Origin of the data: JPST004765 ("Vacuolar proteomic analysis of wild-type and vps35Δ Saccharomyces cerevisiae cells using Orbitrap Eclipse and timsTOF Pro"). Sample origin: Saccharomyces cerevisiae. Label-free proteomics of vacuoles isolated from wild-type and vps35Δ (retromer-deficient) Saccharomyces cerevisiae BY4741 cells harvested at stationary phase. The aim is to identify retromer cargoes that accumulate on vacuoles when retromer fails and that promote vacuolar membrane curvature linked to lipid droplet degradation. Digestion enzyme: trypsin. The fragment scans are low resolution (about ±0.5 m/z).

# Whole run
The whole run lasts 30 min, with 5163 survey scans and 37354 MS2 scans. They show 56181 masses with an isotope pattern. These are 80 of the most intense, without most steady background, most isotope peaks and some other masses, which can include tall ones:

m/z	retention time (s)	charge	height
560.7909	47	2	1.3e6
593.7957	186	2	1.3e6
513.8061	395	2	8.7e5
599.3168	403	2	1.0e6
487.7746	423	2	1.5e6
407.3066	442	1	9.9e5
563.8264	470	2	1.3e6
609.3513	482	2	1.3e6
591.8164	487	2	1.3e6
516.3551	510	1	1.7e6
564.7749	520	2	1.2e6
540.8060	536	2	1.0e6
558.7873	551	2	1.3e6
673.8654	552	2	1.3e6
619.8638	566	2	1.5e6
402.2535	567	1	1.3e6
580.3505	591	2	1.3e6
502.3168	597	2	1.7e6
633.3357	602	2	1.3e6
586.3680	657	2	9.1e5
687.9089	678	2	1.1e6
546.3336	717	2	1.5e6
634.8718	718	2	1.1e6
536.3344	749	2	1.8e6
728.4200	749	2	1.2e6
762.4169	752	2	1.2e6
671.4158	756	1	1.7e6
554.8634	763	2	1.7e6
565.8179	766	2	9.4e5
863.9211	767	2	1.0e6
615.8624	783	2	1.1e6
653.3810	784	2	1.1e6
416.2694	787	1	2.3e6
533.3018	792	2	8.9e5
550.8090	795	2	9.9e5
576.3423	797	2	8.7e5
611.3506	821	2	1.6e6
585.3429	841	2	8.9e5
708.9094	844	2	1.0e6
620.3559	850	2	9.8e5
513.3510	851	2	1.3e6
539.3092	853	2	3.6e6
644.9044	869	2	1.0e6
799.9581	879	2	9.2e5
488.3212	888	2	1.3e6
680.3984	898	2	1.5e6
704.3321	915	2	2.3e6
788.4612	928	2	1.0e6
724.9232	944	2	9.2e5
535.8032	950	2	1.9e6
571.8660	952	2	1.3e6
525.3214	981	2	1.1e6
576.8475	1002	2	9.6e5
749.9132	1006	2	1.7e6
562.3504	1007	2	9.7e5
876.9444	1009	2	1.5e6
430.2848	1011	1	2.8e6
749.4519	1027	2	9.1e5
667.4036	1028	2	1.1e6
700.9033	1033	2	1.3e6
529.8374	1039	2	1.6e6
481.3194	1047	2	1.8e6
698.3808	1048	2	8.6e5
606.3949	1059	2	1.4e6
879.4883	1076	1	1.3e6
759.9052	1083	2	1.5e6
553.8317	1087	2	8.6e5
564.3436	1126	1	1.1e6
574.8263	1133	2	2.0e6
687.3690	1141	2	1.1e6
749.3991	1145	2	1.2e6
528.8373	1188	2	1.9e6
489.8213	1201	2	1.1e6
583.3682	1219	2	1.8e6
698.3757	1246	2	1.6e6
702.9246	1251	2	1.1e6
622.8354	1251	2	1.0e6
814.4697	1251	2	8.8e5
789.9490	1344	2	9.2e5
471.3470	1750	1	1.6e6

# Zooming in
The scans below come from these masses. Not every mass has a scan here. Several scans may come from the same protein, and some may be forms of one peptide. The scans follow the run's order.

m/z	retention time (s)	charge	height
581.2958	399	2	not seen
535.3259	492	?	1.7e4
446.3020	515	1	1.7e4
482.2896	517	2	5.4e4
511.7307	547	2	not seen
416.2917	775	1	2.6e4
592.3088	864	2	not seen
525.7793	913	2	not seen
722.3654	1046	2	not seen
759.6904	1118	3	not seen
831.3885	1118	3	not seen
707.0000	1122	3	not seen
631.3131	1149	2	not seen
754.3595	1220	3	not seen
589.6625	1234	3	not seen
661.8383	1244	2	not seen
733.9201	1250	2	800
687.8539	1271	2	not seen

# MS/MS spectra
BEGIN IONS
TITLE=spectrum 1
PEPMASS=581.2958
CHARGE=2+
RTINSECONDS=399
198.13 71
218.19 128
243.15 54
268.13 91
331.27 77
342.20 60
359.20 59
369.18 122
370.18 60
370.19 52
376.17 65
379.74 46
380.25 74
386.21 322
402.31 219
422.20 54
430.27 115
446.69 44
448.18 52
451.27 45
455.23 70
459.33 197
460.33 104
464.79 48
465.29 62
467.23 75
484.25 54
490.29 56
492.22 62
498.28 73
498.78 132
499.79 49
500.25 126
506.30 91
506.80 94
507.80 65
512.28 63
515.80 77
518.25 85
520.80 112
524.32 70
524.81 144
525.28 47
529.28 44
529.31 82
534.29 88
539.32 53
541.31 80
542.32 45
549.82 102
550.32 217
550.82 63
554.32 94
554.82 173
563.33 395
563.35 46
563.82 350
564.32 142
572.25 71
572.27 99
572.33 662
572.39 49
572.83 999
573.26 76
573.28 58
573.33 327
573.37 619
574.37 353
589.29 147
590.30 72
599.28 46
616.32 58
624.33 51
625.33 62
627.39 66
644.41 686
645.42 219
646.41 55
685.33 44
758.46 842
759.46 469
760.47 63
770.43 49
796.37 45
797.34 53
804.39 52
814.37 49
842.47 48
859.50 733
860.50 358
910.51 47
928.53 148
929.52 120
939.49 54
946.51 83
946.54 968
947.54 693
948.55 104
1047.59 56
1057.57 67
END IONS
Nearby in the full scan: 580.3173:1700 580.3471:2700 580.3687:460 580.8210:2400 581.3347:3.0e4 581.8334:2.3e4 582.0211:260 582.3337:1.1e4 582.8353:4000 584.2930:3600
What each peak is: 218.19 y2, 331.27 y3, 402.31 y4, 459.33 y5, 573.37 y6, 644.41 y7, 758.46 y8, 859.50 y9, 430.27 y9++, 946.54 y10, 1047.59 y11, 524.32 y11++, 518.25 b5, 589.29 b6, 627.39 y7-NH3, 842.47 y9-NH3, 928.53 y10-H2O, 198.13 b2-H2O, 386.21 b4-H2O, 500.25 b5-H2O, 685.33 b7-H2O, 814.37 b9-NH3, 376.17 a4, 490.29 a5, 572.33 precursor-H2O++, 590.30 b6 13C, 645.42 y7 13C, 759.46 y8 13C, 860.50 y9 13C, 947.54 y10 13C
Proposed sequence: NTSTNANGAIAK
Certainty: 99%
Close rivals: none found
From: Putative Xaa-Pro aminopeptidase FRA1 (FRA1, Q07825)

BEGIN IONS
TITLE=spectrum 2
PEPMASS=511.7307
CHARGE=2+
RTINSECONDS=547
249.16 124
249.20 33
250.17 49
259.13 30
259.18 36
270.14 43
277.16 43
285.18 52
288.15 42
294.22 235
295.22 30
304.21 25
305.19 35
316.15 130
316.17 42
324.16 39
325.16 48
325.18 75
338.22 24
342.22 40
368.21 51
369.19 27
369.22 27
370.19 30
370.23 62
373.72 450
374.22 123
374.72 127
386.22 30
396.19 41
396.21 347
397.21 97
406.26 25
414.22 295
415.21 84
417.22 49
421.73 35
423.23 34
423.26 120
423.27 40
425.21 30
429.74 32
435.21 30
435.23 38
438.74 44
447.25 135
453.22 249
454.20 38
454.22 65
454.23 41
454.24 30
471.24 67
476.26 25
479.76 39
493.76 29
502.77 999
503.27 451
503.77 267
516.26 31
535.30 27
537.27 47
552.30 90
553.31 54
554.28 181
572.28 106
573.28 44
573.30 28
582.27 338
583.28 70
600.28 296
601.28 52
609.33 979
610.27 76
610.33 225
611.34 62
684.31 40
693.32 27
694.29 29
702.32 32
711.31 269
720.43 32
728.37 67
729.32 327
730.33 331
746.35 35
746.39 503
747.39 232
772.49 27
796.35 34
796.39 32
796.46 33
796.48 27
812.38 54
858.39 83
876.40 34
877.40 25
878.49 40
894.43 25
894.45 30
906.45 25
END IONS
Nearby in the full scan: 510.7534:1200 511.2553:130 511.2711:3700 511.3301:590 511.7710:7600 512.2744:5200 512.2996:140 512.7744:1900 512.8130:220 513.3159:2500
What each peak is: 294.22 y2, 423.26 y3, 552.30 y4, 609.33 y5, 746.39 y6, 373.72 y6++, 447.25 y7++, 414.22 b3, 471.24 b4, 600.28 b5, 729.32 b6, 406.26 y3-NH3, 535.30 y4-NH3, 728.37 y6-H2O, 259.18 b2-H2O, 396.21 b3-H2O, 453.22 b4-H2O, 582.27 b5-H2O, 711.31 b6-H2O, 858.39 b7-H2O, 249.16 a2, 386.22 a3, 572.28 a5, 502.77 precursor-H2O++, 397.21 b3-H2O 13C, 415.21 b3 13C, 454.20 b4-H2O 13C, 583.28 b5-H2O 13C, 601.28 b5 13C, 610.27 y5 13C, 747.39 y6 13C
Proposed sequence: EFHGEEFK
Certainty: 99%
Close rivals: none found
From: Putative Xaa-Pro aminopeptidase FRA1 (FRA1, Q07825)

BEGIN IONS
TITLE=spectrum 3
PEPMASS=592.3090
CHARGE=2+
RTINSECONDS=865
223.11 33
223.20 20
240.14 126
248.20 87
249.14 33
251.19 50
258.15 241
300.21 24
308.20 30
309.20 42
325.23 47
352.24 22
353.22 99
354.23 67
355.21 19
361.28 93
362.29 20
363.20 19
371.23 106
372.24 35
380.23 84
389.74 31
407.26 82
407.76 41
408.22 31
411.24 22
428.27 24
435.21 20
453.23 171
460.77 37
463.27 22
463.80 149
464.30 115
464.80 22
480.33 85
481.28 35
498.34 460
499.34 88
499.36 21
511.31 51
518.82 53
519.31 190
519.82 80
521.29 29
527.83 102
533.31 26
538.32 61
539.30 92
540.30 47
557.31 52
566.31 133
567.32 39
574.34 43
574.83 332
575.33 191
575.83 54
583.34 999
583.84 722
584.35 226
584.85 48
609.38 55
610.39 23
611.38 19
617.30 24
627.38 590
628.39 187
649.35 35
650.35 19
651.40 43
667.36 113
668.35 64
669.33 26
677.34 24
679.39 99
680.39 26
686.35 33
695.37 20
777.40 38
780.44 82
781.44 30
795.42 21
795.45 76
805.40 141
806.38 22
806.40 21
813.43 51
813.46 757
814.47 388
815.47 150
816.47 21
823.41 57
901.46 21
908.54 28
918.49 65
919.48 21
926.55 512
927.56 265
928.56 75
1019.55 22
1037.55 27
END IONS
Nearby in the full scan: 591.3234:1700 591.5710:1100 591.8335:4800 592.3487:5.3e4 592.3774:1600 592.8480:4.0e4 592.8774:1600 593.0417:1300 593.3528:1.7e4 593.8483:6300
What each peak is: 248.20 y2, 361.28 y3, 498.34 y4, 627.38 y5, 813.46 y6, 407.26 y6++, 926.55 y7, 463.80 y7++, 527.83 y8++, 258.15 b2, 371.23 b3, 557.31 b4, 686.35 b5, 823.41 b6, 480.33 y4-H2O, 609.38 y5-H2O, 240.14 b2-H2O, 353.22 b3-H2O, 539.30 b4-H2O, 805.40 b6-H2O, 918.49 b7-H2O, 1019.55 b8-H2O, 583.34 precursor-H2O++, 362.29 y3 13C, 372.24 b3 13C, 499.34 y4 13C, 628.39 y5 13C, 814.47 y6 13C, 927.56 y7 13C
Proposed sequence: EQIWEHLTK
Certainty: 99%
Close rivals: none found
From: Putative Xaa-Pro aminopeptidase FRA1 (FRA1, Q07825)

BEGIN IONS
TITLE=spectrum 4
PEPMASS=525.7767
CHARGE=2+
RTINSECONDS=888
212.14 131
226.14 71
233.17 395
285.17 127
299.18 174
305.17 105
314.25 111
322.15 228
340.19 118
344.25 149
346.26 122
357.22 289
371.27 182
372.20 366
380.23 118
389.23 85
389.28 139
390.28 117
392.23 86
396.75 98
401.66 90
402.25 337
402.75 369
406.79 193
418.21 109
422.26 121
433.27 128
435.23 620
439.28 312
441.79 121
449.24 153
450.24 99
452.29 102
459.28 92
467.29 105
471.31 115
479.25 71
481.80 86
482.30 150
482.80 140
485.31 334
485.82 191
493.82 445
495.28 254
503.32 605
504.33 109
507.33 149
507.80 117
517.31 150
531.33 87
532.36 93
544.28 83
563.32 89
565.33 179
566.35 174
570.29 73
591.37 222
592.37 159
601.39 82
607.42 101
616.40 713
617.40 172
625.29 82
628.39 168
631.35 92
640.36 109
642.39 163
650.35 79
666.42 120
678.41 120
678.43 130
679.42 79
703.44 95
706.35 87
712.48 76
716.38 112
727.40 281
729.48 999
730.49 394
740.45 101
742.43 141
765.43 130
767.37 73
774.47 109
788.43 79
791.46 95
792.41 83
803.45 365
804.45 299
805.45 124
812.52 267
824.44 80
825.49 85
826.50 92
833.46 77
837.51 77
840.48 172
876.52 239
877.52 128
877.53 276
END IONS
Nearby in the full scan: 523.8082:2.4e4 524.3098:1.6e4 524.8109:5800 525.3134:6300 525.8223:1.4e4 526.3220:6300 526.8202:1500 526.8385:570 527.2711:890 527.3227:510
What each peak is: 389.28 y3, 503.32 y4, 616.40 y5, 729.48 y6, 876.52 y7, 322.15 b3, 435.23 b4, 791.46 b7, 371.27 y3-H2O, 372.20 y3-NH3, 712.48 y6-NH3, 504.33 y4 13C, 617.40 y5 13C, 730.49 y6 13C, 877.52 y7 13C
Proposed sequence: SSM[Oxidation]LLNELK
Certainty: 99%
Close rivals: none found
From: Putative Xaa-Pro aminopeptidase FRA1 (FRA1, Q07825)

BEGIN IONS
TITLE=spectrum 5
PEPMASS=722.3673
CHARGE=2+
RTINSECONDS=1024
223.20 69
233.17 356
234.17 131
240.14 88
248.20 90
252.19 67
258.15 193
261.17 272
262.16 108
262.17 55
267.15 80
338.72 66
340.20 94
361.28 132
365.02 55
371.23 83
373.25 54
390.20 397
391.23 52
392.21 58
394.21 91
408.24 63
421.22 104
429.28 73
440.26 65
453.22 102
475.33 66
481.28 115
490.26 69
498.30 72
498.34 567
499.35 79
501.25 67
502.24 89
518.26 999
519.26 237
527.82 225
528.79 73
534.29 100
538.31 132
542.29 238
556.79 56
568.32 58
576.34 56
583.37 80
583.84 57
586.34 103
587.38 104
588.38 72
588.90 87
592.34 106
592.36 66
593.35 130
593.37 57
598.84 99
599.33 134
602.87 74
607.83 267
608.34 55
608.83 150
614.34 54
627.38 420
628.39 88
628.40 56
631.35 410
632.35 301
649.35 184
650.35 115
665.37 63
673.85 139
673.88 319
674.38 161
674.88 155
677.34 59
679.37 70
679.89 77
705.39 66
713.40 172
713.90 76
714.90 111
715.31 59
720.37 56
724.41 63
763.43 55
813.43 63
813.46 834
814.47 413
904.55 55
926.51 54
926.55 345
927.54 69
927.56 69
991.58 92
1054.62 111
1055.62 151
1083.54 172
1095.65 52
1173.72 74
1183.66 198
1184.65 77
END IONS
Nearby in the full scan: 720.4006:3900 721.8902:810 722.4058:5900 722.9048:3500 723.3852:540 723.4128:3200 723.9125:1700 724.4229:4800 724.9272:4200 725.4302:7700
Compared with scan 3, this peptide measures about 260.12 Da heavier. The peaks in common include that scan's y2, y3, y4, y5, y6, y7 and y8++. Shifted by that mass: scan 3's b2 to 518.26 (b4 here), b3 to 631.35 (b5 here), b6 to 1083.54 (b8 here).
What each peak is: 248.20 y2, 361.28 y3, 498.34 y4, 627.38 y5, 813.46 y6, 926.55 y7, 1054.62 y8, 527.82 y8++, 1183.66 y9, 592.34 y9++, 673.88 y10++, 261.17 b2, 390.20 b3, 518.26 b4, 631.35 b5, 1083.54 b8, 542.29 b8++, 598.84 b9++, 649.35 b10++, 481.28 y4-NH3, 501.25 b4-NH3, 614.34 b5-NH3, 233.17 a2, 490.26 a4, 713.40 precursor-H2O++, 391.23 b3 13C, 499.35 y4 13C, 519.26 b4 13C, 628.39 y5 13C, 814.47 y6 13C, 927.54 y7 13C, 1184.65 y9 13C
Proposed sequence: PYEQIWEHLTK
Certainty: 99%
Close rivals: none found
From: Putative Xaa-Pro aminopeptidase FRA1 (FRA1, Q07825)

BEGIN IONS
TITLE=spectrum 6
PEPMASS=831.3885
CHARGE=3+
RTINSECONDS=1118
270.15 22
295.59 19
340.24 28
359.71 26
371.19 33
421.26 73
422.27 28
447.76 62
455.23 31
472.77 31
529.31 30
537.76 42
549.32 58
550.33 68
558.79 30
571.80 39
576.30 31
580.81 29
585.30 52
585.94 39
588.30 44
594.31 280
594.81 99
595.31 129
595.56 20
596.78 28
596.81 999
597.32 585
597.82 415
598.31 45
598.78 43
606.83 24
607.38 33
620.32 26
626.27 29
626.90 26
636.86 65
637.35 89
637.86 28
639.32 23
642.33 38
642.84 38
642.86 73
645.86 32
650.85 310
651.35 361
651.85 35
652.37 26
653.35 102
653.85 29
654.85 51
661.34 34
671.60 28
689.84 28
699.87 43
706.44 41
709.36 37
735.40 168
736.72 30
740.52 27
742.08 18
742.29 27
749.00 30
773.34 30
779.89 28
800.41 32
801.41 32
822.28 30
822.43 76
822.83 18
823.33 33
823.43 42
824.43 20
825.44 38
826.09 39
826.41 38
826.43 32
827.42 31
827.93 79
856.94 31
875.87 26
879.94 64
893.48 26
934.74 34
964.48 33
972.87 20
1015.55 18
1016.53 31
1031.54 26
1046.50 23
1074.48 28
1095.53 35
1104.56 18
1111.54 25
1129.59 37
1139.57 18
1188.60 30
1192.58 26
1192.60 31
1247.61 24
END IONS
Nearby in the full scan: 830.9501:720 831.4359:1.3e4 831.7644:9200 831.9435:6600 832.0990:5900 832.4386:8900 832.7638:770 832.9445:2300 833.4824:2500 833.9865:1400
What each peak is: 421.26 y3, 549.32 y4, 735.40 y5, 822.43 y6, 893.48 y7, 1095.53 y9, 1192.60 y10, 596.81 y10++, 653.35 y11++, 661.34 b7, 1074.48 b10, 594.31 b11++, 650.85 b12++, 422.27 y3 13C
Proposed sequence: SQASSAEHEFLIPDSASWQM[Oxidation]VR
Certainty: 99%
Close rivals: none found
From: Putative Xaa-Pro aminopeptidase FRA1 (FRA1, Q07825)

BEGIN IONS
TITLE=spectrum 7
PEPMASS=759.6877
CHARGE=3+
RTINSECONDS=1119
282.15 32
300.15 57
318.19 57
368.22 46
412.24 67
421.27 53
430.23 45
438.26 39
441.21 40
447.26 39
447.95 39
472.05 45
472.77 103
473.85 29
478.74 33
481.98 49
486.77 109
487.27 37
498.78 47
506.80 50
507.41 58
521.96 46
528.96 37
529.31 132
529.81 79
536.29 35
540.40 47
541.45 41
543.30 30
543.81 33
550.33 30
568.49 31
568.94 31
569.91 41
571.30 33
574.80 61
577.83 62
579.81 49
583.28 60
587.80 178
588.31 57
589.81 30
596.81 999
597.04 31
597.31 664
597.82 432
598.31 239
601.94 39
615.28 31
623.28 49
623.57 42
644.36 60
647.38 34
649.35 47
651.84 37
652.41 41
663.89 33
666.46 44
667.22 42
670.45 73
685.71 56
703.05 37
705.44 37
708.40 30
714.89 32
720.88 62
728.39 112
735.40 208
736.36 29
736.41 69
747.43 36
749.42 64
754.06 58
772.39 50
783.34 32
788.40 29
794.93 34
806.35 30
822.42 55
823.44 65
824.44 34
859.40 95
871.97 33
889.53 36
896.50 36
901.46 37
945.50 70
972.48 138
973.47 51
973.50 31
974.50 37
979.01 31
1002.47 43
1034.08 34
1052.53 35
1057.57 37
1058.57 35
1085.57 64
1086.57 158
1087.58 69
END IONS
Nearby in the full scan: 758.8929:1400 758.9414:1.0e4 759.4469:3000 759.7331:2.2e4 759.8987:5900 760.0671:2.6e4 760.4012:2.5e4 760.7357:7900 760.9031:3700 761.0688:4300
Relative to scan 6, this peptide measures about 215.10 Da lighter. Recurring here: that scan's y3, y5, y6 and y10++. Moved by the same mass, divided by the ion's charge: scan 6's b10 to 859.40 (b8 here), b11++ to 486.77 (b9++ here).
What each peak is: 421.27 y3, 735.40 y5, 822.42 y6, 596.81 y10++, 583.28 b6, 859.40 b8, 972.48 b9, 486.77 b9++, 1085.57 b10, 728.39 b14++, 587.80 y10-H2O++, 736.36 y5 13C, 973.47 b9 13C
Proposed sequence: ASSAEHEFLIPDSASWQM[Oxidation]VR
Certainty: 99%
Close rivals: none found
From: Putative Xaa-Pro aminopeptidase FRA1 (FRA1, Q07825)

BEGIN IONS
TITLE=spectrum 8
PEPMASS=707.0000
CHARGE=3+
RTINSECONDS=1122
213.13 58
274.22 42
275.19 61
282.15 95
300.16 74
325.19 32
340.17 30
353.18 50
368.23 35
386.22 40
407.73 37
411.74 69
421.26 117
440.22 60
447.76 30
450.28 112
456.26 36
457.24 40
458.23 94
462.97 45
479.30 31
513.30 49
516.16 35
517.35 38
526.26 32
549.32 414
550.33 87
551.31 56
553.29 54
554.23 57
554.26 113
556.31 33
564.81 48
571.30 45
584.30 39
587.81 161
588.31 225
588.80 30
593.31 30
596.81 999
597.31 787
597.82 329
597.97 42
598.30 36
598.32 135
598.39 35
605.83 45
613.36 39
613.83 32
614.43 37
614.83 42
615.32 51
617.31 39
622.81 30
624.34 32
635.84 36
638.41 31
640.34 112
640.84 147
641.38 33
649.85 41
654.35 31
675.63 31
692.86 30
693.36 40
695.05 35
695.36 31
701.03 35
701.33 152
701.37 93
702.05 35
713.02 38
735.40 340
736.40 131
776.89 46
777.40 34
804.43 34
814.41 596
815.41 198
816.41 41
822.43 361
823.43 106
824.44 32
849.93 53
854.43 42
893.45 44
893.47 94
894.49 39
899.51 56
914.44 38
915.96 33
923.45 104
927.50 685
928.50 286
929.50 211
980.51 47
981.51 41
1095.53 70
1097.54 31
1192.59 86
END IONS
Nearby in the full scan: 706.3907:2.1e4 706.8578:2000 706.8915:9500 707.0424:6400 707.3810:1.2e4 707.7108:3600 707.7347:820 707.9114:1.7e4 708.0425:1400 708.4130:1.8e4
Relative to scan 7, this peptide measures about 158.06 Da lighter. The peaks in common include scan 7's y3, y5, y6 and y10++. Shifted by that mass: that scan's b8 to 701.33 (b6 here), b9 to 814.41 (b7 here), b10 to 927.50 (b8 here).
What each peak is: 274.22 y2, 421.26 y3, 549.32 y4, 735.40 y5, 822.43 y6, 893.47 y7, 980.51 y8, 1095.53 y9, 1192.59 y10, 596.81 y10++, 554.26 b5, 701.33 b6, 814.41 b7, 927.50 b8, 613.83 b11++, 692.86 b13++, 849.93 b15++, 923.45 b16++, 804.43 y6-H2O, 587.81 y10-H2O++, 640.34 b12-H2O++, 550.33 y4 13C, 736.40 y5 13C, 815.41 b7 13C, 823.43 y6 13C, 894.49 y7 13C, 928.50 b8 13C
Proposed sequence: SAEHEFLIPDSASWQM[Oxidation]VR
Certainty: 99%
Close rivals: none found
From: Putative Xaa-Pro aminopeptidase FRA1 (FRA1, Q07825)

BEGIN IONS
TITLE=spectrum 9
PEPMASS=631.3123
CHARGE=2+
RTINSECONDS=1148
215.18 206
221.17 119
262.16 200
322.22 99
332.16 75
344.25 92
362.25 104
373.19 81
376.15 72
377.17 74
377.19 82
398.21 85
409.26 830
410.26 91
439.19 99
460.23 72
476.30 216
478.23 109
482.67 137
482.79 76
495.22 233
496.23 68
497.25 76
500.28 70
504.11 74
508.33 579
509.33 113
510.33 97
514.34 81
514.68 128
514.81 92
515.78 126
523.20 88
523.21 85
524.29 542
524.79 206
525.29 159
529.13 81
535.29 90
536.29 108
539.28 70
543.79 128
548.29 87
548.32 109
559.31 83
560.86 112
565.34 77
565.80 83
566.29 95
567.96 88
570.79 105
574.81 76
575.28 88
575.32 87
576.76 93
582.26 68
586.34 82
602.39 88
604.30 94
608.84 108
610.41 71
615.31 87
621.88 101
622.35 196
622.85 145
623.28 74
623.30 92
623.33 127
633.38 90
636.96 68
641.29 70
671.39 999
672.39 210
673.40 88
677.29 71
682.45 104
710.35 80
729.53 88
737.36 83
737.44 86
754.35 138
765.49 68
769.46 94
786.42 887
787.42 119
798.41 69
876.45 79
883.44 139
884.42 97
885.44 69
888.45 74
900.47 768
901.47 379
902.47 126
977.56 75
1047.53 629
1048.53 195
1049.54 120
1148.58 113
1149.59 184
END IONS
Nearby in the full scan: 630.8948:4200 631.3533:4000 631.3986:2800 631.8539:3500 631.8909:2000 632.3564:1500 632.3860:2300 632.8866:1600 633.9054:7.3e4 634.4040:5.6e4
What each peak is: 322.22 y2, 409.26 y3, 508.33 y4, 671.39 y5, 786.42 y6, 900.47 y7, 1047.53 y8, 524.29 y8++, 1148.58 y9, 574.81 y9++, 215.18 b2, 362.25 b3, 476.30 b4, 754.35 b6, 883.44 y7-NH3, 344.25 b3-H2O, 737.36 b6-NH3, 622.35 precursor-H2O++, 410.26 y3 13C, 509.33 y4 13C, 672.39 y5 13C, 787.42 y6 13C, 884.42 y7-NH3 13C, 901.47 y7 13C, 1048.53 y8 13C
Proposed sequence: ITFNDYVSFR
Certainty: 99%
Close rivals: none found
From: Putative Xaa-Pro aminopeptidase FRA1 (FRA1, Q07825)

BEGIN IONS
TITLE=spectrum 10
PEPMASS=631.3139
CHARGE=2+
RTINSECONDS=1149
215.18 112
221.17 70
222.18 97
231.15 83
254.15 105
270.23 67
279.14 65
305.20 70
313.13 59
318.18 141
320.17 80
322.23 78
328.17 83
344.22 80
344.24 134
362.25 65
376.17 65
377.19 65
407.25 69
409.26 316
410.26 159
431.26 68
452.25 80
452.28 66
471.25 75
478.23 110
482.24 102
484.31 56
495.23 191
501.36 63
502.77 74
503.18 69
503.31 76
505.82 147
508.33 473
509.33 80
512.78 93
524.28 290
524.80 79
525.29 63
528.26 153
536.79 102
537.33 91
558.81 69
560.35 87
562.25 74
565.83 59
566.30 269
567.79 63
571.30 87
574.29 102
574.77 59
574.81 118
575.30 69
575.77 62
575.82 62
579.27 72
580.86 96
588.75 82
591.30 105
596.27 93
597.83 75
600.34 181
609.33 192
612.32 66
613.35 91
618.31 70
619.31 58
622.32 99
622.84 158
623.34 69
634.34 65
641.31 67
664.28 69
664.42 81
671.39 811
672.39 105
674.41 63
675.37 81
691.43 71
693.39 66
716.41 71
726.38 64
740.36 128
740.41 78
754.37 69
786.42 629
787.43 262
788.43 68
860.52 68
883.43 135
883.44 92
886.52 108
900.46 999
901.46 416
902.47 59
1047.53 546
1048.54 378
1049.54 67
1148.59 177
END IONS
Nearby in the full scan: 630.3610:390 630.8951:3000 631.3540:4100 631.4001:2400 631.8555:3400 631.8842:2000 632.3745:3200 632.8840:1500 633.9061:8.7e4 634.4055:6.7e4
Same precursor as scan 9 and at about the same time. Shared peaks include that scan's y4, y5, y6, y7, y8, y8++, y9 and y9++.
What each peak is: 322.23 y2, 409.26 y3, 508.33 y4, 671.39 y5, 786.42 y6, 900.46 y7, 1047.53 y8, 524.28 y8++, 1148.59 y9, 574.81 y9++, 215.18 b2, 362.25 b3, 591.30 b5, 754.37 b6, 305.20 y2-NH3, 883.43 y7-NH3, 344.24 b3-H2O, 574.29 b5-NH3, 726.38 a6, 622.32 precursor-H2O++, 509.33 y4 13C, 672.39 y5 13C, 787.43 y6 13C, 901.46 y7 13C, 1048.54 y8 13C
Proposed sequence: ITFNDYVSFR
Certainty: 99%
Close rivals: none found
From: Putative Xaa-Pro aminopeptidase FRA1 (FRA1, Q07825)

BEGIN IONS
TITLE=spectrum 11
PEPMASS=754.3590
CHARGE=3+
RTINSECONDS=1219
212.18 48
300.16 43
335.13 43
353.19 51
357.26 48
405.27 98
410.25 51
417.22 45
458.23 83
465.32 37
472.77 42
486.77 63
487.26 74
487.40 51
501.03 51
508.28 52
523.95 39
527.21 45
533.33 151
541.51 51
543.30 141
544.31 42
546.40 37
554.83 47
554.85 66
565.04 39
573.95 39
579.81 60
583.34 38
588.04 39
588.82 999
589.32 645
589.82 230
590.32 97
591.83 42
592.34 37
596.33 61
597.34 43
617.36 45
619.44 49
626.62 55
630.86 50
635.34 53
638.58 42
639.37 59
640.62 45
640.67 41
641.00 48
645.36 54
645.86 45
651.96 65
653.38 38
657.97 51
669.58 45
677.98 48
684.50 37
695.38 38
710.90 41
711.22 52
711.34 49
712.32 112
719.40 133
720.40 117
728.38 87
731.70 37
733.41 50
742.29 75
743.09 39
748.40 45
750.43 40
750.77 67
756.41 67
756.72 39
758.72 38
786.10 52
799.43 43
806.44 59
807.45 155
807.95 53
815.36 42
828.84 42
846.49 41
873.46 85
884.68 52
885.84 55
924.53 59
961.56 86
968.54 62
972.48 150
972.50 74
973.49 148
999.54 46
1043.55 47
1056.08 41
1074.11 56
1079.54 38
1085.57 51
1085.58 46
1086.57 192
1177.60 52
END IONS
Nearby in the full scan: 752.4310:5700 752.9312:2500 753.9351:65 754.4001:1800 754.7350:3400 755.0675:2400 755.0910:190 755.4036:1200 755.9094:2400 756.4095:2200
Relative to scan 7, the neutral mass is about 15.99 Da lighter. The peaks in common include scan 7's b9, b10 and b14++. Moved by the same mass, divided by the ion's charge: that scan's y3 to 405.27, y5 to 719.40, y6 to 806.44, y10++ to 588.82.
What each peak is: 405.27 y3, 533.33 y4, 719.40 y5, 806.44 y6, 1079.54 y9, 588.82 y10++, 645.36 y11++, 712.32 b7, 972.48 b9, 1085.57 b10, 543.30 b10++, 728.38 b14++, 1086.57 y19-H2O++
Proposed sequence: ASSAEHEFLIPDSASWQMVR
Certainty: 99%
Close rivals: none found
From: Putative Xaa-Pro aminopeptidase FRA1 (FRA1, Q07825)

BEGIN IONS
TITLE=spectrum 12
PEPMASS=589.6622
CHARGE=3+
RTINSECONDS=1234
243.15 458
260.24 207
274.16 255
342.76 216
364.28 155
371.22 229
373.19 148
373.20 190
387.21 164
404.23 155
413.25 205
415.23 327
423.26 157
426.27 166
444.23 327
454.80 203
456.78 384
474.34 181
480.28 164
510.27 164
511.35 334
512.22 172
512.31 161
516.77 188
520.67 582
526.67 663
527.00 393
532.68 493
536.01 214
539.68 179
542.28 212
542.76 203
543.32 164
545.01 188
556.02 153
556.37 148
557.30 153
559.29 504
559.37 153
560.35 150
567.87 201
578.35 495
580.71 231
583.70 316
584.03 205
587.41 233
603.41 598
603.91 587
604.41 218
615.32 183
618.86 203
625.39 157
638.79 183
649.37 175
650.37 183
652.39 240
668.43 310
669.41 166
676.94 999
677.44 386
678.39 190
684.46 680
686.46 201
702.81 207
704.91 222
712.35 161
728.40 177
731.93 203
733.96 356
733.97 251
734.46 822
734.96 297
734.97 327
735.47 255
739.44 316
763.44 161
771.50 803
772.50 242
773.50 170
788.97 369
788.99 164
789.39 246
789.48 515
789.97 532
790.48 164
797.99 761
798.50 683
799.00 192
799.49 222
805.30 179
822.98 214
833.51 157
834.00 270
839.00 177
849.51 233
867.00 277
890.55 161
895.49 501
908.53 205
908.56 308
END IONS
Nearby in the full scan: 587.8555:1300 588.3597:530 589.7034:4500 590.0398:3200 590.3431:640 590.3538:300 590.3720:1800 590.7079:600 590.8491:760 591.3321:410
What each peak is: 260.24 y2, 474.34 y4, 587.41 y5, 684.46 y6, 771.50 y7, 908.56 y8, 454.80 y8++, 511.35 y9++, 567.87 y10++, 603.41 y11++, 676.94 y12++, 733.96 y13++, 797.99 y14++, 532.68 y14+++, 833.51 y15++, 415.23 b4, 542.28 b10++, 704.91 b13++, 615.32 b6-H2O, 583.70 precursor-H2O+++, 772.50 y7 13C
Proposed sequence: TAQNFAIIHSPIDVLK
Certainty: 99%
Close rivals: none found
From: Putative Xaa-Pro aminopeptidase FRA1 (FRA1, Q07825)

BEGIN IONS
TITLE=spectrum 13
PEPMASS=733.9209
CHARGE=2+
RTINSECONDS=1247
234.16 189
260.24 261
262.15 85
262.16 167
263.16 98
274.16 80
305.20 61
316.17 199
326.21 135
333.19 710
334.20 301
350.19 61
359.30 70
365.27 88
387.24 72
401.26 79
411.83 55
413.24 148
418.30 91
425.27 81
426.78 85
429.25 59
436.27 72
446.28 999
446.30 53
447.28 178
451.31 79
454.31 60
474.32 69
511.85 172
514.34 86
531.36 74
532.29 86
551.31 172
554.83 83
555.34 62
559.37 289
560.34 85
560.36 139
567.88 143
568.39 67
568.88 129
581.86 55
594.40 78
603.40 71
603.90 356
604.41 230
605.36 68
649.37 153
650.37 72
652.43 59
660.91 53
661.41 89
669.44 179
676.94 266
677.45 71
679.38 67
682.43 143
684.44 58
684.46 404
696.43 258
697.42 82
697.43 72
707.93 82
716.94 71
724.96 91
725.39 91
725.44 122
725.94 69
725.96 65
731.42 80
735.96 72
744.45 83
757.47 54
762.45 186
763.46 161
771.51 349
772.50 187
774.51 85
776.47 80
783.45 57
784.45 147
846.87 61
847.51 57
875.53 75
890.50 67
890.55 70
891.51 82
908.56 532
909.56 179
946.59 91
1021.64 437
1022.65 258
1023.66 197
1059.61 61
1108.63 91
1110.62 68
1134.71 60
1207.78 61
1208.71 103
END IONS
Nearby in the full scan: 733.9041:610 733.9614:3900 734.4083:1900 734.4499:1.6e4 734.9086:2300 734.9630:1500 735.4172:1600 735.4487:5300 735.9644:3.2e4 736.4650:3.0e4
Relative to scan 12, the neutral mass is about 300.14 Da lighter. Shared peaks include that scan's y2, y4, y6, y7, y8, y10++, y11++ and y12++.
What each peak is: 260.24 y2, 359.30 y3, 474.32 y4, 684.46 y6, 771.51 y7, 908.56 y8, 1021.64 y9, 1134.71 y10, 567.88 y10++, 603.40 y11++, 676.94 y12++, 262.16 b2, 333.19 b3, 446.28 b4, 559.37 b5, 696.43 b6, 783.45 b7, 1108.63 b10, 1207.78 b11, 890.55 y8-H2O, 891.51 y8-NH3, 316.17 b3-NH3, 429.25 b4-NH3, 679.38 b6-NH3, 234.16 a2, 305.20 a3, 418.30 a4, 531.36 a5, 724.96 precursor-H2O++, 560.34 b5 13C, 697.42 b6 13C, 772.50 y7 13C, 909.56 y8 13C, 1022.65 y9 13C
Proposed sequence: NFAIIHSPIDVLK
Certainty: 99%
Close rivals: none found
From: Putative Xaa-Pro aminopeptidase FRA1 (FRA1, Q07825)

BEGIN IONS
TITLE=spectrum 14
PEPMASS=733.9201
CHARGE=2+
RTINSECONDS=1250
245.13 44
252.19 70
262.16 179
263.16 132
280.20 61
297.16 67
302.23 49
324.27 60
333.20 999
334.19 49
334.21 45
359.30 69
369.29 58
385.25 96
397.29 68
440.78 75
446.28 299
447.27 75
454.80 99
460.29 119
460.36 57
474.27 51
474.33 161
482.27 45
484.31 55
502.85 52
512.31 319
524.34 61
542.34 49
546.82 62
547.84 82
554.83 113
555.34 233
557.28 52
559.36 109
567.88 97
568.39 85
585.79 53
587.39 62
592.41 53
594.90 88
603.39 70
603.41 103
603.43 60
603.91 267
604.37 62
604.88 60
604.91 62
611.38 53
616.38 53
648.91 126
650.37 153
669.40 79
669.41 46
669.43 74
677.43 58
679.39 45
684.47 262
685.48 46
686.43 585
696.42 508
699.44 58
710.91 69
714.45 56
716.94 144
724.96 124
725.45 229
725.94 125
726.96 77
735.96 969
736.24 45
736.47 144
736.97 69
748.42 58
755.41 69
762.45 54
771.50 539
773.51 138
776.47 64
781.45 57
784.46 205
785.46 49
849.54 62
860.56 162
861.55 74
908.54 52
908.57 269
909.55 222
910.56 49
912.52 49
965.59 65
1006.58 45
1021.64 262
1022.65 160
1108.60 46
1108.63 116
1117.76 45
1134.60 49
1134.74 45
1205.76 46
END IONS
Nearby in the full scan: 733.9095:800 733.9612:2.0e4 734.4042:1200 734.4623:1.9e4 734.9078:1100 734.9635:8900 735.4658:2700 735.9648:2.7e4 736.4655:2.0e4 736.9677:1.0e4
Same precursor as scan 13 and at about the same time. The peaks in common include that scan's y4, y6, y7, y8, y9, y10, y10++ and y11++.
What each peak is: 359.30 y3, 474.33 y4, 587.39 y5, 684.47 y6, 771.50 y7, 908.57 y8, 454.80 y8++, 1021.64 y9, 1134.74 y10, 567.88 y10++, 1205.76 y11, 603.41 y11++, 262.16 b2, 333.20 b3, 446.28 b4, 559.36 b5, 696.42 b6, 1108.63 b10, 554.83 b10++, 1117.76 y10-NH3, 245.13 b2-NH3, 542.34 b5-NH3, 679.39 b6-NH3, 755.41 a7, 965.59 a9, 724.96 precursor-H2O++, 447.27 b4 13C, 685.48 y6 13C, 1022.65 y9 13C
Proposed sequence: NFAIIHSPIDVLK
Certainty: 99%
Close rivals: none found
From: Putative Xaa-Pro aminopeptidase FRA1 (FRA1, Q07825)

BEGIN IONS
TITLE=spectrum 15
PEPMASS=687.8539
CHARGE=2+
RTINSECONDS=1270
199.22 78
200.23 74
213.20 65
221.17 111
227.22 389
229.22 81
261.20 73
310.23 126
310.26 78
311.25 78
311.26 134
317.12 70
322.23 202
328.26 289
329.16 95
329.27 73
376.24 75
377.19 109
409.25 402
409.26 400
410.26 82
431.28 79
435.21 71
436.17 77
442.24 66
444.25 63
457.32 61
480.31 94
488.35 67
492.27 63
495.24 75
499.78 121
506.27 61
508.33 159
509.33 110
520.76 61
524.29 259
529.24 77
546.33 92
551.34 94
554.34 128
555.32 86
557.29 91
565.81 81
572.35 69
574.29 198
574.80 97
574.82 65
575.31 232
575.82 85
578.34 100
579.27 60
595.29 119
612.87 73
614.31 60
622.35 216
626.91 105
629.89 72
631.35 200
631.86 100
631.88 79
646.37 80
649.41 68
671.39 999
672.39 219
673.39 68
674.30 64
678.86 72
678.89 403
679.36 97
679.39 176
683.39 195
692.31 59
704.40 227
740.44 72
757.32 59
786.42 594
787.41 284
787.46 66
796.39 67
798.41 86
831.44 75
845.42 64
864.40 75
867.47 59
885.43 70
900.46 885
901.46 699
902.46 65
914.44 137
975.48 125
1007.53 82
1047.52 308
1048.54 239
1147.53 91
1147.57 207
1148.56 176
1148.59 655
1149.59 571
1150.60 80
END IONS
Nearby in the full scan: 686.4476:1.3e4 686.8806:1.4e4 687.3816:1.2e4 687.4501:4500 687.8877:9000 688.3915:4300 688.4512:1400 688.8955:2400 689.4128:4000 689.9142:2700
Compared with scan 10, the neutral mass is about 113.08 Da heavier. Shared peaks include that scan's y4, y5, y6, y7, y8, y8++, y9 and y9++. Shifted by that mass: that scan's b2 to 328.26 (b3 here), b5 to 704.40 (b6 here), b6 to 867.47 (b7 here).
What each peak is: 322.23 y2, 409.25 y3, 508.33 y4, 671.39 y5, 786.42 y6, 900.46 y7, 1047.52 y8, 524.29 y8++, 1148.59 y9, 574.80 y9++, 631.35 y10++, 227.22 b2, 328.26 b3, 704.40 b6, 867.47 b7, 310.23 b3-H2O, 457.32 b4-H2O, 572.35 b5-NH3, 199.22 a2, 678.89 precursor-H2O++, 672.39 y5 13C, 787.41 y6 13C, 1048.54 y8 13C, 1149.59 y9 13C
Proposed sequence: LITFNDYVSFR
Certainty: 99%
Close rivals: none found
From: Putative Xaa-Pro aminopeptidase FRA1 (FRA1, Q07825)

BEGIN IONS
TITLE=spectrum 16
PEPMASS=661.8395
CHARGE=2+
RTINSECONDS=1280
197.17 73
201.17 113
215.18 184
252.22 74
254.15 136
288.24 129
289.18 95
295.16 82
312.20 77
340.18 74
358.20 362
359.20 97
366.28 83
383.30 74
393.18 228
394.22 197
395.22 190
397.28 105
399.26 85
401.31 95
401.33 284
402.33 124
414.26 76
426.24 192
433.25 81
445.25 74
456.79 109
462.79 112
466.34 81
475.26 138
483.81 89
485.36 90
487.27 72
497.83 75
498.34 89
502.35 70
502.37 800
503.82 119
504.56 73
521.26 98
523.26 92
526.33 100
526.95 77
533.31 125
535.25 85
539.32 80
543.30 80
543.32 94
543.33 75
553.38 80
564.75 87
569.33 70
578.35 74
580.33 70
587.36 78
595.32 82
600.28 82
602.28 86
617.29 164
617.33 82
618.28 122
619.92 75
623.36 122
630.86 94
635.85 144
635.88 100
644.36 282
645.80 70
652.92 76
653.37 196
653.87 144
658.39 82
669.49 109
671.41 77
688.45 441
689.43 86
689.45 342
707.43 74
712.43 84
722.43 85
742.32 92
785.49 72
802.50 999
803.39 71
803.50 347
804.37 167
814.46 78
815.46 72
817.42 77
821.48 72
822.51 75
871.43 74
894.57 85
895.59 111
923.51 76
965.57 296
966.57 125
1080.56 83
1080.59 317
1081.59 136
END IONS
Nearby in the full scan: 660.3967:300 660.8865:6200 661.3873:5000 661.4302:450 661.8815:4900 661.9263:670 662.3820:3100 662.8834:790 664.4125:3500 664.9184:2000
What each peak is: 288.24 y2, 401.33 y3, 502.37 y4, 688.45 y5, 802.50 y6, 965.57 y7, 1080.59 y8, 358.20 b3, 521.26 b4, 821.48 b6, 383.30 y3-H2O, 485.36 y4-NH3, 671.41 y5-NH3, 785.49 y6-NH3, 340.18 b3-H2O, 617.29 b5-H2O, 215.18 a2, 652.92 precursor-H2O++, 359.20 b3 13C, 689.43 y5 13C, 966.57 y7 13C, 1081.59 y8 13C
Proposed sequence: ELDYNWTLLR
Certainty: 99%
Close rivals: none found
From: Putative Xaa-Pro aminopeptidase FRA1 (FRA1, Q07825)

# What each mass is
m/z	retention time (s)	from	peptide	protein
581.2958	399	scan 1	NTSTNANGAIAK	FRA1
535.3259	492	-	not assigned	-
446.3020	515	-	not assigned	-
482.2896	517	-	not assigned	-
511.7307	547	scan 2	EFHGEEFK	FRA1
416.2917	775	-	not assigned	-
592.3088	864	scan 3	EQIWEHLTK	FRA1
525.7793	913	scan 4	SSM[Oxidation]LLNELK	FRA1
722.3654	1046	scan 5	PYEQIWEHLTK	FRA1
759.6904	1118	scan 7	ASSAEHEFLIPDSASWQM[Oxidation]VR	FRA1
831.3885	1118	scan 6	SQASSAEHEFLIPDSASWQM[Oxidation]VR	FRA1
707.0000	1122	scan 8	SAEHEFLIPDSASWQM[Oxidation]VR	FRA1
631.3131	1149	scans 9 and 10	ITFNDYVSFR	FRA1
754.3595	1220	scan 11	ASSAEHEFLIPDSASWQMVR	FRA1
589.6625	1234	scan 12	TAQNFAIIHSPIDVLK	FRA1
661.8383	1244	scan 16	ELDYNWTLLR	FRA1
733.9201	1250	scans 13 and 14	NFAIIHSPIDVLK	FRA1
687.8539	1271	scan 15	LITFNDYVSFR	FRA1

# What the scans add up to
- Scans 1, 2, 3, 4, 5, 6, 7, 8, 9, 10, 11, 12, 13, 14, 15 and 16: 13 peptides of Putative Xaa-Pro aminopeptidase FRA1 (FRA1, Q07825). These scans cover residues 69-77, 190-199, 238-248, 295-302, 387-397, 400-421, 424-435 and 438-453 of its 749 residues.